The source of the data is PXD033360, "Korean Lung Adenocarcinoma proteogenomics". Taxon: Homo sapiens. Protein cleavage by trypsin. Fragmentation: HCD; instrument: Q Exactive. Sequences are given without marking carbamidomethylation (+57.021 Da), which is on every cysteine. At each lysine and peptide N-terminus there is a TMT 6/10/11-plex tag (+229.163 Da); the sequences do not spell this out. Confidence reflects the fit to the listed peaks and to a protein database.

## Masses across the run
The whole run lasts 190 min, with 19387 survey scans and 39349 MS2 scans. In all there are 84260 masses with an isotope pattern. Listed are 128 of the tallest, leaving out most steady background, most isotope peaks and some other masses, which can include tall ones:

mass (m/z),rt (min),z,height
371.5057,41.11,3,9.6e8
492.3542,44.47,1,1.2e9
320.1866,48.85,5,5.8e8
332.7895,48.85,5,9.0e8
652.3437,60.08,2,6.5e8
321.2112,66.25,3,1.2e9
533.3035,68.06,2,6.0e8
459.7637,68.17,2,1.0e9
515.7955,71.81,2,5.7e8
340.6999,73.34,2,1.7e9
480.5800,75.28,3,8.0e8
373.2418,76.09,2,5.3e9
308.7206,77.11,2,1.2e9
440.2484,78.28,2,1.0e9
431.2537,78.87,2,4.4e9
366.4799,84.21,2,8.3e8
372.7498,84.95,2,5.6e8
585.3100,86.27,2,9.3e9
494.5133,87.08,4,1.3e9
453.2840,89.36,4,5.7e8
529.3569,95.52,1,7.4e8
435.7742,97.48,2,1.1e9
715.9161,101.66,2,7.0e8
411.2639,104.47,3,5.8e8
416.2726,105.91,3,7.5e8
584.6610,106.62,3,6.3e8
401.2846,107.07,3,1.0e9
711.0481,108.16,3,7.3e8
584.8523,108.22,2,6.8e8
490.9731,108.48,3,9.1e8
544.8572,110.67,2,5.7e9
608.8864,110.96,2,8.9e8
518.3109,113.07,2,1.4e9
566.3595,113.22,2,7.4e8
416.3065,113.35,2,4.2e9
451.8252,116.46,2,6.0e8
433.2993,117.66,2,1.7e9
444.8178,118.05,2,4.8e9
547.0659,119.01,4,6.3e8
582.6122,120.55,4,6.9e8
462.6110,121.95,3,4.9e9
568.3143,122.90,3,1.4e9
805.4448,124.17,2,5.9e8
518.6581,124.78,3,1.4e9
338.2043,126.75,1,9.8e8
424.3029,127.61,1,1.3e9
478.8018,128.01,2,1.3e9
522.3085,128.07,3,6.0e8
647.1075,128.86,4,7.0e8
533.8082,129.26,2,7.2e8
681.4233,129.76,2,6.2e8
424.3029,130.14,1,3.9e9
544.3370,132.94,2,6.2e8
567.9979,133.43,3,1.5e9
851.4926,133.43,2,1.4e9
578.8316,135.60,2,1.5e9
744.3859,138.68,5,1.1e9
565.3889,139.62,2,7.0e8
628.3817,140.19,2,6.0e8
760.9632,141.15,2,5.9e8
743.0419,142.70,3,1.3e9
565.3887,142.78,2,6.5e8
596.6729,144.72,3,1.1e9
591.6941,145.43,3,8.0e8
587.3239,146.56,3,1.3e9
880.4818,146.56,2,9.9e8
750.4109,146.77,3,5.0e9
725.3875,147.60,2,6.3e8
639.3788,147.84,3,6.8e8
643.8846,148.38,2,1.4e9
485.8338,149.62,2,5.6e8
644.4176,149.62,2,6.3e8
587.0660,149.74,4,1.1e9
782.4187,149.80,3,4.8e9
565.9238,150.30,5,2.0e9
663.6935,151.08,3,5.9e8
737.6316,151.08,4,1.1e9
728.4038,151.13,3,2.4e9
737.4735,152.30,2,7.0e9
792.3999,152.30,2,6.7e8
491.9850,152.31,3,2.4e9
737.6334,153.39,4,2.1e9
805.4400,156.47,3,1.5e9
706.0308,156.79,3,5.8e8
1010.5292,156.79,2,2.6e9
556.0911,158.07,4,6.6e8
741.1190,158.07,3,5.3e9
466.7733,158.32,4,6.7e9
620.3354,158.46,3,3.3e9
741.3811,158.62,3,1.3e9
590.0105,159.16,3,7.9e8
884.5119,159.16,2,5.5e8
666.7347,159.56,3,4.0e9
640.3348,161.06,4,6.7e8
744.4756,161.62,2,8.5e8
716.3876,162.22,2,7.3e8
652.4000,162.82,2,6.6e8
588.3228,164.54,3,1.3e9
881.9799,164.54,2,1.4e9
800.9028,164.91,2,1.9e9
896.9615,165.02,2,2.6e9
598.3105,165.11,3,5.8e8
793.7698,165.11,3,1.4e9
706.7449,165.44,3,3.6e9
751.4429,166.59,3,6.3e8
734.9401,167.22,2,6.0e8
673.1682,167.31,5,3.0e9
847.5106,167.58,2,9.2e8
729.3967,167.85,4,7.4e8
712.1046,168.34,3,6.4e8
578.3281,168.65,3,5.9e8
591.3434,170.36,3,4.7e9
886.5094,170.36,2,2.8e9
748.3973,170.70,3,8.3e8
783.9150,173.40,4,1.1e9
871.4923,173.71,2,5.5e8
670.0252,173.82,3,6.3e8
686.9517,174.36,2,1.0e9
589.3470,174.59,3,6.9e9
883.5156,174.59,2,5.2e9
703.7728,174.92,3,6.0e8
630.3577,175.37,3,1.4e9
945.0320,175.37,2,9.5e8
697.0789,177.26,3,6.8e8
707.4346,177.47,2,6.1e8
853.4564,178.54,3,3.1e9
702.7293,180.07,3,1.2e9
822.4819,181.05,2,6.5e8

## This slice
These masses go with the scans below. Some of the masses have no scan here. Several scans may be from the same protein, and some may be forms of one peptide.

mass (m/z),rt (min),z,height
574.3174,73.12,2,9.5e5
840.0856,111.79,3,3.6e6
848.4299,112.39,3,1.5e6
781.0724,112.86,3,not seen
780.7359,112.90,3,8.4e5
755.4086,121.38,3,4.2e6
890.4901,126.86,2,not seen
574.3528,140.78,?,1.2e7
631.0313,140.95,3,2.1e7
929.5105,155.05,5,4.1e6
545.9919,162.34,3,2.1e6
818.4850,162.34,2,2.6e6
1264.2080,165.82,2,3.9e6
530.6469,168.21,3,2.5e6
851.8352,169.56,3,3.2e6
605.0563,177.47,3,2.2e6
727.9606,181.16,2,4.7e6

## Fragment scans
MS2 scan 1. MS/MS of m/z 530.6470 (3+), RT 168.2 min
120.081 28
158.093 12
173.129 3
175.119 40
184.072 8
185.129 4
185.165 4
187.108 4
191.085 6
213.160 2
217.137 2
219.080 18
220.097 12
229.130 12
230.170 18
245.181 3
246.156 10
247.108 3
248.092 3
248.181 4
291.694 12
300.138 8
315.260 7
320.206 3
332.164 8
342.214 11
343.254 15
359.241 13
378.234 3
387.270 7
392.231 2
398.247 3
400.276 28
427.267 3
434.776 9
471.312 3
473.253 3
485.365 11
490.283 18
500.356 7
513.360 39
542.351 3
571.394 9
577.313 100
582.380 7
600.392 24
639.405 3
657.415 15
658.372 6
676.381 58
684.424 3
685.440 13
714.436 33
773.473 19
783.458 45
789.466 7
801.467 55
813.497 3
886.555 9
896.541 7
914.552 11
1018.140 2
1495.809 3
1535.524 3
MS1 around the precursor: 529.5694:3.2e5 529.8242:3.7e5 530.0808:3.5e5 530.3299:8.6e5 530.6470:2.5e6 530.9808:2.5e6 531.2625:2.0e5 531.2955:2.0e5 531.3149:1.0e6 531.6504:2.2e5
Matches:
- LGLSGGSLVSMLAR, 99%
Marked peaks: 158.09: y1-NH3, 175.12: y1, 185.13: internal LA, 185.17: internal LV-CO, 187.11: internal VS, 191.09: internal SM-CO, 213.16: internal LV, 219.08: internal SM, 229.13: y2-NH3, 230.17: tag ion, 246.16: y2, 315.26: a1, 332.16: internal SML, 342.21: y3-NH3, 343.25: b1, 359.24: y3, 400.28: b2, 473.25: y4-NH3, 485.37: a3, 490.28: y4, 513.36: b3, 577.31: y5, 582.38: b4-H2O, 600.39: b4, 639.41: b5-H2O, 657.42: b5, 658.37: y6-H2O, 676.38: y6, 714.44: b6, 773.47: a7, 783.46: b7-H2O, 789.47: y7, 801.47: b7, 886.56: a8, 896.54: b8-H2O, 914.55: b8

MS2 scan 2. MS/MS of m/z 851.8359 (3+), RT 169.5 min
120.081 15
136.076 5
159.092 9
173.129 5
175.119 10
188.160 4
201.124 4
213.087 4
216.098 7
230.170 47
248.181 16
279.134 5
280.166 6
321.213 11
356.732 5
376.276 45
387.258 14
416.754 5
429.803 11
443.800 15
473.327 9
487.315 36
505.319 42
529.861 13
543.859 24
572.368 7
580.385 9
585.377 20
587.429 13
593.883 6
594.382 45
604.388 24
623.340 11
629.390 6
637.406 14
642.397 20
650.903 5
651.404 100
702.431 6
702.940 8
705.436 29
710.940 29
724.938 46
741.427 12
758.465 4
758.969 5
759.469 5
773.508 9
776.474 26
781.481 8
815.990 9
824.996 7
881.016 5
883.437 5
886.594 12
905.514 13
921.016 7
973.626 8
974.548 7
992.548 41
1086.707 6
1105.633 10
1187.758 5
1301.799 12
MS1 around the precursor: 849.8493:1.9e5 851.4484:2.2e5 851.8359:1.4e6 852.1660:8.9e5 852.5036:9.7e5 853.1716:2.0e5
Matches:
- KWISLTNFISEATVEK, 99%
Marked peaks: 120.08: F immonium, 159.09: W immonium, 173.13: internal IS-CO, 201.12: internal IS, 216.10: internal TN, 230.17: tag ion, 376.28: y1, 387.26: b2(2+), 443.80: b3(2+), 487.32: b4(2+), 505.32: y2, 543.86: b5(2+), 585.38: b6-H2O(2+), 587.43: b1, 594.38: b6(2+), 604.39: y3, 642.40: b7-H2O(2+), 651.40: b7(2+), 705.44: y4, 724.94: b8(2+), 758.47: y5-H2O, 773.51: b2, 776.47: y5, 781.48: b9(2+), 815.99: b10-H2O(2+), 825.00: b10(2+), 886.59: b3, 905.51: y6, 973.63: b4, 992.55: y7, 1086.71: b5, 1105.63: y8, 1187.76: b6, 1301.80: b7

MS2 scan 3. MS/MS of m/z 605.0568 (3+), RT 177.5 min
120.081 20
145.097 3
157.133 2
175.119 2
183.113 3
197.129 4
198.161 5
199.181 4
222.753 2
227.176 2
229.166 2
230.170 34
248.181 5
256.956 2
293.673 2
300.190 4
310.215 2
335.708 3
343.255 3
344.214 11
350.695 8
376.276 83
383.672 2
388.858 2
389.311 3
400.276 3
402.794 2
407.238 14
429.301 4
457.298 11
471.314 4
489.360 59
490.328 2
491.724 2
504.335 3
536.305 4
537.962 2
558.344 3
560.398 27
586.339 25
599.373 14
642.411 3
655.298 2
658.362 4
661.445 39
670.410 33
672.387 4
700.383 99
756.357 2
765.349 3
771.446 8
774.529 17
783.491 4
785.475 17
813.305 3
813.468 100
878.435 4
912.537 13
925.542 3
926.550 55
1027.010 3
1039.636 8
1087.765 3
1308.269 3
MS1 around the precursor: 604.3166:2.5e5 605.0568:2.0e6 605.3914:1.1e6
Matches:
- NLQ[Deamidated]NLLILTAIK, 98%
Marked peaks: 199.18: internal LL-CO, 227.18: internal LL, 230.17: tag ion, 344.21: b1, 376.28: y1, 429.30: a2, 457.30: b2, 489.36: y2, 558.34: a3, 560.40: y3, 586.34: b3, 661.45: y4, 672.39: a4, 700.38: b4, 774.53: y5, 785.48: a5, 813.47: b5, 926.55: b6, 1039.64: b7

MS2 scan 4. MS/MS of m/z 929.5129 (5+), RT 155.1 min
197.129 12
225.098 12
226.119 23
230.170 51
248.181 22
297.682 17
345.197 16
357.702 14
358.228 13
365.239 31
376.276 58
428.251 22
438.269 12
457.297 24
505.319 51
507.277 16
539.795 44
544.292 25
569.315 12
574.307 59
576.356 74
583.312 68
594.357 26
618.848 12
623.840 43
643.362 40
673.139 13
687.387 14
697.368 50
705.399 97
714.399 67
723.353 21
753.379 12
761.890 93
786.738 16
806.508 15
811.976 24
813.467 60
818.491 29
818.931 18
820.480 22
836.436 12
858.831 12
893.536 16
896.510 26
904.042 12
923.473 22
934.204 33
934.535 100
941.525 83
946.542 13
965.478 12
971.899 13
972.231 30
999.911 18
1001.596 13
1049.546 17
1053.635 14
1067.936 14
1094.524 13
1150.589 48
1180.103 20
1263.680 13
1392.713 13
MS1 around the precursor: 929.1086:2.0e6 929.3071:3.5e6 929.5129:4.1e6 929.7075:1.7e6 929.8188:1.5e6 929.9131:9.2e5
Matches:
- QVHLVSPLTTYM[Oxidation]VPKPEEINLLTGESDTQQIEAEK selected as M+2, 60%
- QVHLVSP[Oxidation]LTTYMVPKPEEINLLTGESDTQQIEAEK selected as M+2, 10%
- QVHLVSPLTTYMVP[Oxidation]KPEEINLLTGESDTQQIEAEK selected as M+2, 10%
- QVHLVSPLTTYMVPKP[Oxidation]EEINLLTGESDTQQIEAEK selected as M+2, 10%
Localization is not certain.
Marked peaks (top candidate): 230.17: tag ion, 297.68: b3(2+), 358.23: b1, 376.28: y1, 438.27: b6-H2O(2+), 457.30: b2, 505.32: y2, 576.36: y3, 594.36: b3, 687.39: y4-H2O, 705.40: y4, 806.51: b5, 893.54: b6, 946.54: y6

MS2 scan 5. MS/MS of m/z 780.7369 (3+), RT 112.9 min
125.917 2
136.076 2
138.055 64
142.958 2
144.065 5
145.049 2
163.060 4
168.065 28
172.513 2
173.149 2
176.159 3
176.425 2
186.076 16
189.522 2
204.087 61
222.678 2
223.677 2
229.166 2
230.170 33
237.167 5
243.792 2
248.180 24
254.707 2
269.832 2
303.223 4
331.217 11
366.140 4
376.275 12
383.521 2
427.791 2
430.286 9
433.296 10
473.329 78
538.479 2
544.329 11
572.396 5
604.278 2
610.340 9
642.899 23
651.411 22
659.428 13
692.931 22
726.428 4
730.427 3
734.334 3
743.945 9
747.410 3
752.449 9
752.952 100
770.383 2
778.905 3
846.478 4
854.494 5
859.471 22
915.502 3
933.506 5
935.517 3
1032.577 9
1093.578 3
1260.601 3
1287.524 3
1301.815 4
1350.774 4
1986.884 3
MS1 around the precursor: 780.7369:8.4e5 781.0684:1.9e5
Matches:
- TVNVSVPK, glycosylated (about 1038 Da of glycan, composition uncertain), 90%
Marked peaks: 138.06: HexNAc fragment, 144.07: HexNAc fragment, 168.07: HexNAc-2H2O, 186.08: HexNAc-H2O, 204.09: HexNAc, 230.17: tag ion, 237.17: y2(2+), 303.22: a1, 331.22: b1, 366.14: HexHexNAc, 376.28: y1, 430.29: b2, 473.33: y2, 544.33: b3, 572.40: y3, 651.41: Y0(2+), 659.43: y4, 730.43: b5, 752.95: Y1(2+), 854.49: Y2(2+), 935.52: Y3(2+), 1301.82: Y0

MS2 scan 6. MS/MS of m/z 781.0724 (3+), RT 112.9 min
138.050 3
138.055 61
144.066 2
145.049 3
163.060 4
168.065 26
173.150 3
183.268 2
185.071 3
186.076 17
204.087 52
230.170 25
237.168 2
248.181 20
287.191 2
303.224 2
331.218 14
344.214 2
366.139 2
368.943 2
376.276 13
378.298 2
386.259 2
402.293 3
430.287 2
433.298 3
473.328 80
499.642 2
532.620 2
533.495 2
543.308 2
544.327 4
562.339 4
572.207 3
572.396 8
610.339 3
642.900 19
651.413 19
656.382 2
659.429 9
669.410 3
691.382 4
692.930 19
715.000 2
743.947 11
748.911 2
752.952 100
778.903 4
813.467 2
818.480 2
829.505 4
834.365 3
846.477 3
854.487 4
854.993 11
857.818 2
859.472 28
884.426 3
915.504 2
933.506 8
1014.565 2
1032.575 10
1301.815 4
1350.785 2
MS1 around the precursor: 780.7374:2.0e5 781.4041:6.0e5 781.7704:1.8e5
Matches:
- TVNVSVPK carrying about 1038 Da of N-glycan of unsettled composition, taking the precursor as the M+1 isotope peak, 90%
Marked peaks: 138.06: HexNAc fragment, 144.07: HexNAc fragment, 168.07: HexNAc-2H2O, 186.08: HexNAc-H2O, 204.09: HexNAc, 230.17: tag ion, 237.17: y2(2+), 303.22: a1, 331.22: b1, 366.14: HexHexNAc, 376.28: y1, 402.29: a2, 430.29: b2, 473.33: y2, 544.33: b3, 572.40: y3, 651.41: Y0(2+), 659.43: y4, 752.95: Y1(2+), 829.51: b6, 854.49: Y2(2+), 1301.82: Y0

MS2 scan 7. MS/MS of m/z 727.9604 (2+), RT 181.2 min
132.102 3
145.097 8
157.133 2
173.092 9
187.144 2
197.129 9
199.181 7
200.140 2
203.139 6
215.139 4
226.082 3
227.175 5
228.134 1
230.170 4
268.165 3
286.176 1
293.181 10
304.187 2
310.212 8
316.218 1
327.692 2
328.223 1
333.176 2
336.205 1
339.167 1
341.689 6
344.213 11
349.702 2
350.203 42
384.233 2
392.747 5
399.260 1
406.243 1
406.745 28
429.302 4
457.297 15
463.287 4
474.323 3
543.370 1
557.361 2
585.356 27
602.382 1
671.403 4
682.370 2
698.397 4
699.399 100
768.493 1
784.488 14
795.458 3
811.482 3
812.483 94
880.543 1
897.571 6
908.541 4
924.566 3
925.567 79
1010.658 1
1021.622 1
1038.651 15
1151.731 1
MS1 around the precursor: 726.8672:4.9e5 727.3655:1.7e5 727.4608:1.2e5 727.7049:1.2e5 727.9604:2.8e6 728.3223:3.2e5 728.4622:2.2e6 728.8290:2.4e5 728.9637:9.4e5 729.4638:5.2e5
Matches:
- NLQNLLILTAI, 99%
Marked peaks: 132.10: y1, 145.10: internal TA-CO, 173.09: internal TA, 187.14: internal LT-CO, 197.13: internal LT-H2O, 199.18: internal LL-CO, 200.14: internal NL-CO, 203.14: y2, 215.14: internal LT, 227.18: internal LL, 228.13: internal NL, 230.17: tag ion, 286.18: y3-H2O, 304.19: y3, 310.21: internal ILT-H2O, 316.22: a1, 328.22: internal ILT, 344.21: b1, 399.26: y4-H2O, 429.30: a2, 457.30: b2, 557.36: a3, 585.36: b3, 671.40: a4, 682.37: b4-NH3, 699.40: b4, 784.49: a5, 795.46: b5-NH3, 812.48: b5, 897.57: a6, 908.54: b6-NH3, 925.57: b6, 1010.66: a7, 1021.62: b7-NH3, 1038.65: b7, 1151.73: b8

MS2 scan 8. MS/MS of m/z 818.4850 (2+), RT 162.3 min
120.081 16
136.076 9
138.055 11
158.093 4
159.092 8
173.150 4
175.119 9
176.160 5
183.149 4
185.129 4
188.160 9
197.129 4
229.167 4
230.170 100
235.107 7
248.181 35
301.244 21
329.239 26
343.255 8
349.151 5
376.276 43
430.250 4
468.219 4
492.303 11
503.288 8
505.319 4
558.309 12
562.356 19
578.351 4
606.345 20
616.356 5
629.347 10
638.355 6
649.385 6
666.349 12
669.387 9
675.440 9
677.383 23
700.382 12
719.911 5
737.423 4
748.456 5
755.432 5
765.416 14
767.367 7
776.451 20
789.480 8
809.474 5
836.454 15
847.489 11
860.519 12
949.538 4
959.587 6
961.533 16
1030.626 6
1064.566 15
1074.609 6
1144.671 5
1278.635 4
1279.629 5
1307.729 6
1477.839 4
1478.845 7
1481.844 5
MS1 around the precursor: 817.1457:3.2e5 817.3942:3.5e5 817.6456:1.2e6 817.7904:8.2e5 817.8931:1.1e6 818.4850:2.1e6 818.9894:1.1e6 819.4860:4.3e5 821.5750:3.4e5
Matches:
- VYNAVANLWK, 99%
Marked peaks: 136.08: Y immonium, 159.09: W immonium, 230.17: tag ion, 301.24: a1, 329.24: b1, 349.15: internal YNA, 376.28: y1, 492.30: b2, 562.36: y2, 578.35: a3, 606.35: b3, 649.39: a4, 675.44: y3, 677.38: b4, 748.46: a5, 776.45: b5, 789.48: y4, 809.47: prec-H2O(2+), 847.49: b6, 860.52: y5, 959.59: y6, 961.53: b7, 1030.63: y7, 1074.61: b8, 1144.67: y8, 1307.73: y9

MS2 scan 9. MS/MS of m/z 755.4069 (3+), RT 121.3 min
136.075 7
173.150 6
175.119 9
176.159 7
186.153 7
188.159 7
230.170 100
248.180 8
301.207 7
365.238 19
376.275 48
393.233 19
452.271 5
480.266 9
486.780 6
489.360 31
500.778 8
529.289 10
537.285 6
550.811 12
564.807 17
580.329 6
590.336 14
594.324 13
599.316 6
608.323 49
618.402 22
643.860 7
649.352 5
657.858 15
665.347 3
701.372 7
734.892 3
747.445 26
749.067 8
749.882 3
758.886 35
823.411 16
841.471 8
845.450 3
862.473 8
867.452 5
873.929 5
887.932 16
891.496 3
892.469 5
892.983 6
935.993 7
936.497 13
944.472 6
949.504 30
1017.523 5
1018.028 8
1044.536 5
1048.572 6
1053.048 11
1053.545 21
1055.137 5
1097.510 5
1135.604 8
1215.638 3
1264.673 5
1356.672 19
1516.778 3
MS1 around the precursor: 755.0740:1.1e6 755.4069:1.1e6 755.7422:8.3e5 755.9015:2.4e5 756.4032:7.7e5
Matches:
- ESADRQVLMQEEEIK selected as M+1, 50%
Marked peaks: 230.17: tag ion, 376.28: y1, 489.36: y2, 564.81: b8(2+), 618.40: y3, 747.45: y4, 749.07: prec-H2O(3+), 749.88: b11-H2O(2+), 758.89: b11(2+), 823.41: b12(2+), 887.93: b13(2+), 944.47: b14(2+), 1135.60: y7, 1516.78: b11

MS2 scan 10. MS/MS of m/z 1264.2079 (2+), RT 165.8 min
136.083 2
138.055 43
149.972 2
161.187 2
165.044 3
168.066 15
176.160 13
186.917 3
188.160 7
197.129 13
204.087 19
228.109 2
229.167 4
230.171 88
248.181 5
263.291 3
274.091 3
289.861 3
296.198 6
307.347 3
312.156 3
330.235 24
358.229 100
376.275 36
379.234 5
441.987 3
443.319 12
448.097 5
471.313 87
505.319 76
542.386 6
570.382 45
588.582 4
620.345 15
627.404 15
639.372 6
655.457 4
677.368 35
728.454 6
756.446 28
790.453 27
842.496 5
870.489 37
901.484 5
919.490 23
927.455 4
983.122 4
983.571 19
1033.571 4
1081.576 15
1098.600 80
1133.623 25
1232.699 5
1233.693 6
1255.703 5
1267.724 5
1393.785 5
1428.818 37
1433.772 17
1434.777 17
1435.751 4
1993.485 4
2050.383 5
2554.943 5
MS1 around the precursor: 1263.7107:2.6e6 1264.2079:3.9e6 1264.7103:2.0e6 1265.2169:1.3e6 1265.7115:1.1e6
Matches:
- QLVGENIDPVVTIEIGDEK selected as M+1, 99%
Marked peaks: 197.13: internal PV, 230.17: tag ion, 296.20: internal PVV, 312.16: internal DPV, 330.24: a1, 358.23: b1, 376.28: y1, 443.32: a2, 471.31: b2, 505.32: y2, 542.39: a3, 570.38: b3, 620.35: y3, 627.40: b4, 639.37: internal PVVTIE, 677.37: y4, 728.45: a5, 756.45: b5, 790.45: y5, 842.50: a6, 870.49: b6, 901.48: y6-H2O, 919.49: y6, 983.57: b7, 1081.58: b8-NH3, 1098.60: b8, 1133.62: y8, 1232.70: y9, 1233.69: y9 iso1, 1393.79: b11, 1428.82: y11

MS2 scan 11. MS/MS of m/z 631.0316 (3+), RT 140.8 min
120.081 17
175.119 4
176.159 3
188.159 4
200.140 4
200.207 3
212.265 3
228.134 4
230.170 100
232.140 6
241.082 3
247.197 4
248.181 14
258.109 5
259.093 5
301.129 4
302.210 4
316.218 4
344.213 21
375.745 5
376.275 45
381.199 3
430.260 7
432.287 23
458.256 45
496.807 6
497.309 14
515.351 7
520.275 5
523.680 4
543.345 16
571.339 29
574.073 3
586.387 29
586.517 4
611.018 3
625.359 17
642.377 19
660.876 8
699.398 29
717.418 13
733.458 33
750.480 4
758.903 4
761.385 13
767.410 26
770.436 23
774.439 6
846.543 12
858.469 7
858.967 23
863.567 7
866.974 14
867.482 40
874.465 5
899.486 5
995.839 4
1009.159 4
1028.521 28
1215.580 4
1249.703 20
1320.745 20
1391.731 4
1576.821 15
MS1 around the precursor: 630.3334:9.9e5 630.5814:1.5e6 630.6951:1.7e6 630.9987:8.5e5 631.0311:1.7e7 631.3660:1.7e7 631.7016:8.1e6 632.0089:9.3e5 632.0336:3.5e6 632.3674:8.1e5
Matches:
- NNLAGAEELFARK, 99%
Marked peaks: 120.08: F immonium, 200.14: internal NL-CO, 228.13: internal NL, 230.17: tag ion, 241.08: internal EE-H2O, 258.11: internal GAE, 259.09: internal EE, 302.21: y3(2+), 316.22: a1, 344.21: b1, 375.75: y4(2+), 376.28: y1, 430.26: a2, 432.29: y5(2+), 458.26: b2, 496.81: y6(2+), 515.35: y2-NH3, 543.35: a3, 571.34: b3, 586.39: y3-NH3, 625.36: y9(2+), 642.38: b4, 660.88: y10(2+), 699.40: b5, 717.42: y11(2+), 733.46: y4-NH3, 750.48: y4, 770.44: b6, 774.44: y12(2+), 846.54: y5-NH3, 863.57: y5, 899.49: b7, 1028.52: b8, 1249.70: y9, 1320.75: y10

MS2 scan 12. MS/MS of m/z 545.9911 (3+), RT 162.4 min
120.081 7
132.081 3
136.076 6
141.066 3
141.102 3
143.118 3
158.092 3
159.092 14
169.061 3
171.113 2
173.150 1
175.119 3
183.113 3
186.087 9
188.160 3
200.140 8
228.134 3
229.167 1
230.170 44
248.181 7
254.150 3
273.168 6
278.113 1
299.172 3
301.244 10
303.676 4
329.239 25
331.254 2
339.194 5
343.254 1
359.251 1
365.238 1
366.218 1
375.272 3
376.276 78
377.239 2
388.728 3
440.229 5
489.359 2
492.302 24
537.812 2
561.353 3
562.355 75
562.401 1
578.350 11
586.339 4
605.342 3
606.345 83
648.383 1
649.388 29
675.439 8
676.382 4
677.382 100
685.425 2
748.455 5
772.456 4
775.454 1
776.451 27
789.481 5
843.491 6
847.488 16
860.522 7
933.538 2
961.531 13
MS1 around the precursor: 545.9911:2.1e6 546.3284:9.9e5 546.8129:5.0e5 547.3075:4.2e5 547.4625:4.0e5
Same neutral mass as scan 8, at another charge and at about the same time. Shared peaks include scan 8's b5, b6, b7, y1, y2, y3, y4 and y5.
Matches:
- VYNAVANLWK, 99%
Marked peaks: 136.08: Y immonium, 143.12: internal AV-CO, 158.09: internal NA-CO, 159.09: W immonium, 171.11: internal AV, 186.09: internal NA, 200.14: internal NL-CO, 228.13: internal NL, 230.17: tag ion, 273.17: y2-NH3(2+), 278.11: internal YN, 299.17: internal ANL, 301.24: a1, 329.24: b1, 359.25: y1-NH3, 376.28: y1, 492.30: b2, 562.36: y2, 578.35: a3, 606.35: b3, 649.39: a4, 675.44: y3, 677.38: b4, 748.46: a5, 772.46: y4-NH3, 776.45: b5, 789.48: y4, 843.49: y5-NH3, 847.49: b6, 860.52: y5, 933.54: a7, 961.53: b7

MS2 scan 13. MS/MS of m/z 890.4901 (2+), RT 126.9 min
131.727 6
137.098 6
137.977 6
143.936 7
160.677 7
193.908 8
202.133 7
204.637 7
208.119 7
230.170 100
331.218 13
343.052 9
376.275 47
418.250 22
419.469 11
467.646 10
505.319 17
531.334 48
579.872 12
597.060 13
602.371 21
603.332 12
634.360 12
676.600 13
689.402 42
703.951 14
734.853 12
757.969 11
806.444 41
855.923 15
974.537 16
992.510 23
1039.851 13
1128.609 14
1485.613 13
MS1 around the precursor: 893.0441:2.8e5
Matches:
- TSIASVADTAEEK, 99%
Marked peaks: 230.17: tag ion, 331.22: b1, 376.28: y1, 418.25: b2, 505.32: y2, 531.33: b3, 602.37: b4, 634.36: y3, 689.40: b5, 806.44: y5, 974.54: b8, 992.51: y7, 1128.61: b10-H2O

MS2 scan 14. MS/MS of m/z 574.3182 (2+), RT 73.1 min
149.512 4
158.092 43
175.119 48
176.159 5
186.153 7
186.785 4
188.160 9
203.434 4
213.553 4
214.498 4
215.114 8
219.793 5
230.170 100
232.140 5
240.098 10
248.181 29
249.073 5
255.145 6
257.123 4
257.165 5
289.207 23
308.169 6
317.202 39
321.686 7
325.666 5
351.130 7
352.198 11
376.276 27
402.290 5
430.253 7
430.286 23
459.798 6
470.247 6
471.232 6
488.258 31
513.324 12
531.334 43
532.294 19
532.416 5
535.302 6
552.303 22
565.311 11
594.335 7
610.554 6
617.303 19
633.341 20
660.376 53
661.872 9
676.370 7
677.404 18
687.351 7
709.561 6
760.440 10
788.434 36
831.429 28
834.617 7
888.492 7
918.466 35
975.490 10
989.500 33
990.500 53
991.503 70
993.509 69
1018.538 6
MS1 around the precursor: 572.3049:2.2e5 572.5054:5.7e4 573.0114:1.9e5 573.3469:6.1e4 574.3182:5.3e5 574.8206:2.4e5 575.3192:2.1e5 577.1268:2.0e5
Matches:
- SLTEQQGR, 99%
Marked peaks: 158.09: y1-NH3, 175.12: y1, 215.11: y2-NH3, 230.17: tag ion, 232.14: y2, 289.21: a1, 317.20: b1, 402.29: a2, 430.29: b2, 470.25: y4-H2O, 471.23: y4-NH3, 488.26: y4, 513.32: b3-H2O, 531.33: b3, 565.31: prec-H2O(2+), 617.30: y5, 660.38: b4, 760.44: a5, 788.43: b5, 831.43: y7

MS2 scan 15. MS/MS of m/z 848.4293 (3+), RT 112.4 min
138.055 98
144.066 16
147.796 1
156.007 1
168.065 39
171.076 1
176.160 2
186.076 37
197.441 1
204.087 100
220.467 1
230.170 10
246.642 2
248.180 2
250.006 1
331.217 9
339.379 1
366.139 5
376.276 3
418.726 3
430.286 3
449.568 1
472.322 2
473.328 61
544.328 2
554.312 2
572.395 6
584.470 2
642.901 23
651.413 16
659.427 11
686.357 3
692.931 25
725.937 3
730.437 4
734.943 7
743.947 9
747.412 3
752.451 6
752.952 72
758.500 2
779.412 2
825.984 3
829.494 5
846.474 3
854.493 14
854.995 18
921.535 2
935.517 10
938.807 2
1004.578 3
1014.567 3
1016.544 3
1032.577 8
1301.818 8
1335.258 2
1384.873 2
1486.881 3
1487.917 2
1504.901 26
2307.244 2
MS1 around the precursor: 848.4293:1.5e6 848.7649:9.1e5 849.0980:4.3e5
Matches:
- TVN[Glycan:HexNAc3Hex3Fuc1]VSVPK, 90%
Marked peaks: 138.06: HexNAc fragment, 144.07: HexNAc fragment, 168.07: HexNAc-2H2O, 186.08: HexNAc-H2O, 204.09: HexNAc, 230.17: tag ion, 331.22: b1, 366.14: HexHexNAc, 376.28: y1, 430.29: b2, 473.33: y2, 544.33: b3, 572.40: y3, 651.41: Y0(2+), 659.43: y4, 752.95: Y1(2+), 758.50: y5, 825.98: Y1+Fuc(2+), 829.49: b6, 854.49: Y2(2+), 855.00: Y2(2+) iso1, 935.52: Y3(2+), 1016.54: Y4(2+), 1301.82: Y0, 1504.90: Y1

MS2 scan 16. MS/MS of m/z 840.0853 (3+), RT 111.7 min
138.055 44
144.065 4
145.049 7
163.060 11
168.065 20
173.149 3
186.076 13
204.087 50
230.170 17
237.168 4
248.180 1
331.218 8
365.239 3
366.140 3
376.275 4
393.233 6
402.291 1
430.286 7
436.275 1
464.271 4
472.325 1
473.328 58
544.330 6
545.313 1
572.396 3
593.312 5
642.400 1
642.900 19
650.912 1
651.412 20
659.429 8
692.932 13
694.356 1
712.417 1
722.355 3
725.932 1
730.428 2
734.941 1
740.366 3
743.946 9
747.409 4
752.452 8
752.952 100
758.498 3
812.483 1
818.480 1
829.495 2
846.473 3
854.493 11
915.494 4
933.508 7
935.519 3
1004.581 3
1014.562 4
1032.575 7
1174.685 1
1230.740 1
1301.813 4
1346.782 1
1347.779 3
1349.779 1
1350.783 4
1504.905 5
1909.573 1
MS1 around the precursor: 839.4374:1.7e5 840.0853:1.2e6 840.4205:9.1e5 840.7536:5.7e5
Matches:
- TVN[Glycan:HexNAc2Hex5]VSVPK, 90%
Marked peaks: 138.06: HexNAc fragment, 144.07: HexNAc fragment, 168.07: HexNAc-2H2O, 186.08: HexNAc-H2O, 204.09: HexNAc, 230.17: tag ion, 237.17: y2(2+), 331.22: b1, 366.14: HexHexNAc, 376.28: y1, 402.29: a2, 430.29: b2, 473.33: y2, 544.33: b3, 572.40: y3, 642.40: y4-NH3, 651.41: Y0(2+), 659.43: y4, 712.42: b5-H2O, 730.43: b5, 752.95: Y1(2+), 758.50: y5, 829.50: b6, 854.49: Y2(2+), 935.52: Y3(2+), 1301.81: Y0, 1504.91: Y1

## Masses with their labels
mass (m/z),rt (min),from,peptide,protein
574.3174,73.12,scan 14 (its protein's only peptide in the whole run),SLTEQQGR,PCNT (rests on one peptide)
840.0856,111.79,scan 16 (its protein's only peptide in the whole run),TVN[Glycan:HexNAc2Hex5]VSVPK,CLPTM1L (rests on one peptide)
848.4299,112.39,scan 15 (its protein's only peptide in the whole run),TVN[Glycan:HexNAc3Hex3Fuc1]VSVPK,CLPTM1L (rests on one peptide)
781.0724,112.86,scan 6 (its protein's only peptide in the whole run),"TVNVSVPK plus an N-glycan near 1038 Da; its composition is open, taking the precursor as the M+1 isotope peak",CLPTM1L (rests on one peptide)
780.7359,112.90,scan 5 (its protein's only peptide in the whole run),TVNVSVPK carrying about 1038 Da of N-glycan of unsettled composition,CLPTM1L (rests on one peptide)
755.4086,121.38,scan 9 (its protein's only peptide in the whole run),ESADRQVLMQEEEIK selected as M+1 (uncertain),"PCNT, if the peptide is right (rests on one peptide)"
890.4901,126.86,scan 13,TSIASVADTAEEK,IPO5
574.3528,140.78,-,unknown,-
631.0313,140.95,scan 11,NNLAGAEELFARK,CLTC
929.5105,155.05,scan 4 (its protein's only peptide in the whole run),QVHLVSPLTTYM[Oxidation]VPKPEEINLLTGESDTQQIEAEK selected as M+2 (site uncertain),CLPTM1L (rests on one peptide)
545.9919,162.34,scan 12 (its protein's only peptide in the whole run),VYNAVANLWK,SMPDL3A (rests on one peptide)
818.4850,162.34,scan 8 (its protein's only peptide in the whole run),VYNAVANLWK,SMPDL3A (rests on one peptide)
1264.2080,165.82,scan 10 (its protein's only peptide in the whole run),QLVGENIDPVVTIEIGDEK selected as M+1,FER1L6 (rests on one peptide)
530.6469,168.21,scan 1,LGLSGGSLVSMLAR,PGLS
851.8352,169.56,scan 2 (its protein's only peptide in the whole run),KWISLTNFISEATVEK,AAR2 (rests on one peptide)
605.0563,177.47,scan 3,NLQ[Deamidated]NLLILTAIK,CLTC (or a close relative)
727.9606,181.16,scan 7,NLQNLLILTAI,CLTC (or a close relative)

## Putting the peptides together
- Scans 3, 7 and 11: 3 peptides of Clathrin heavy chain 1 (CLTC, Q00610). These scans cover residues 355-367 and 1023-1034 of its 1675 residues. 2 of the peptides could also come from a close relative.
- Scans 4, 5, 6, 15 and 16: 2 peptides of Lipid scramblase CLPTM1L (CLPTM1L, Q96KA5). These scans cover residues 89-96 and 123-157 of its 538 residues.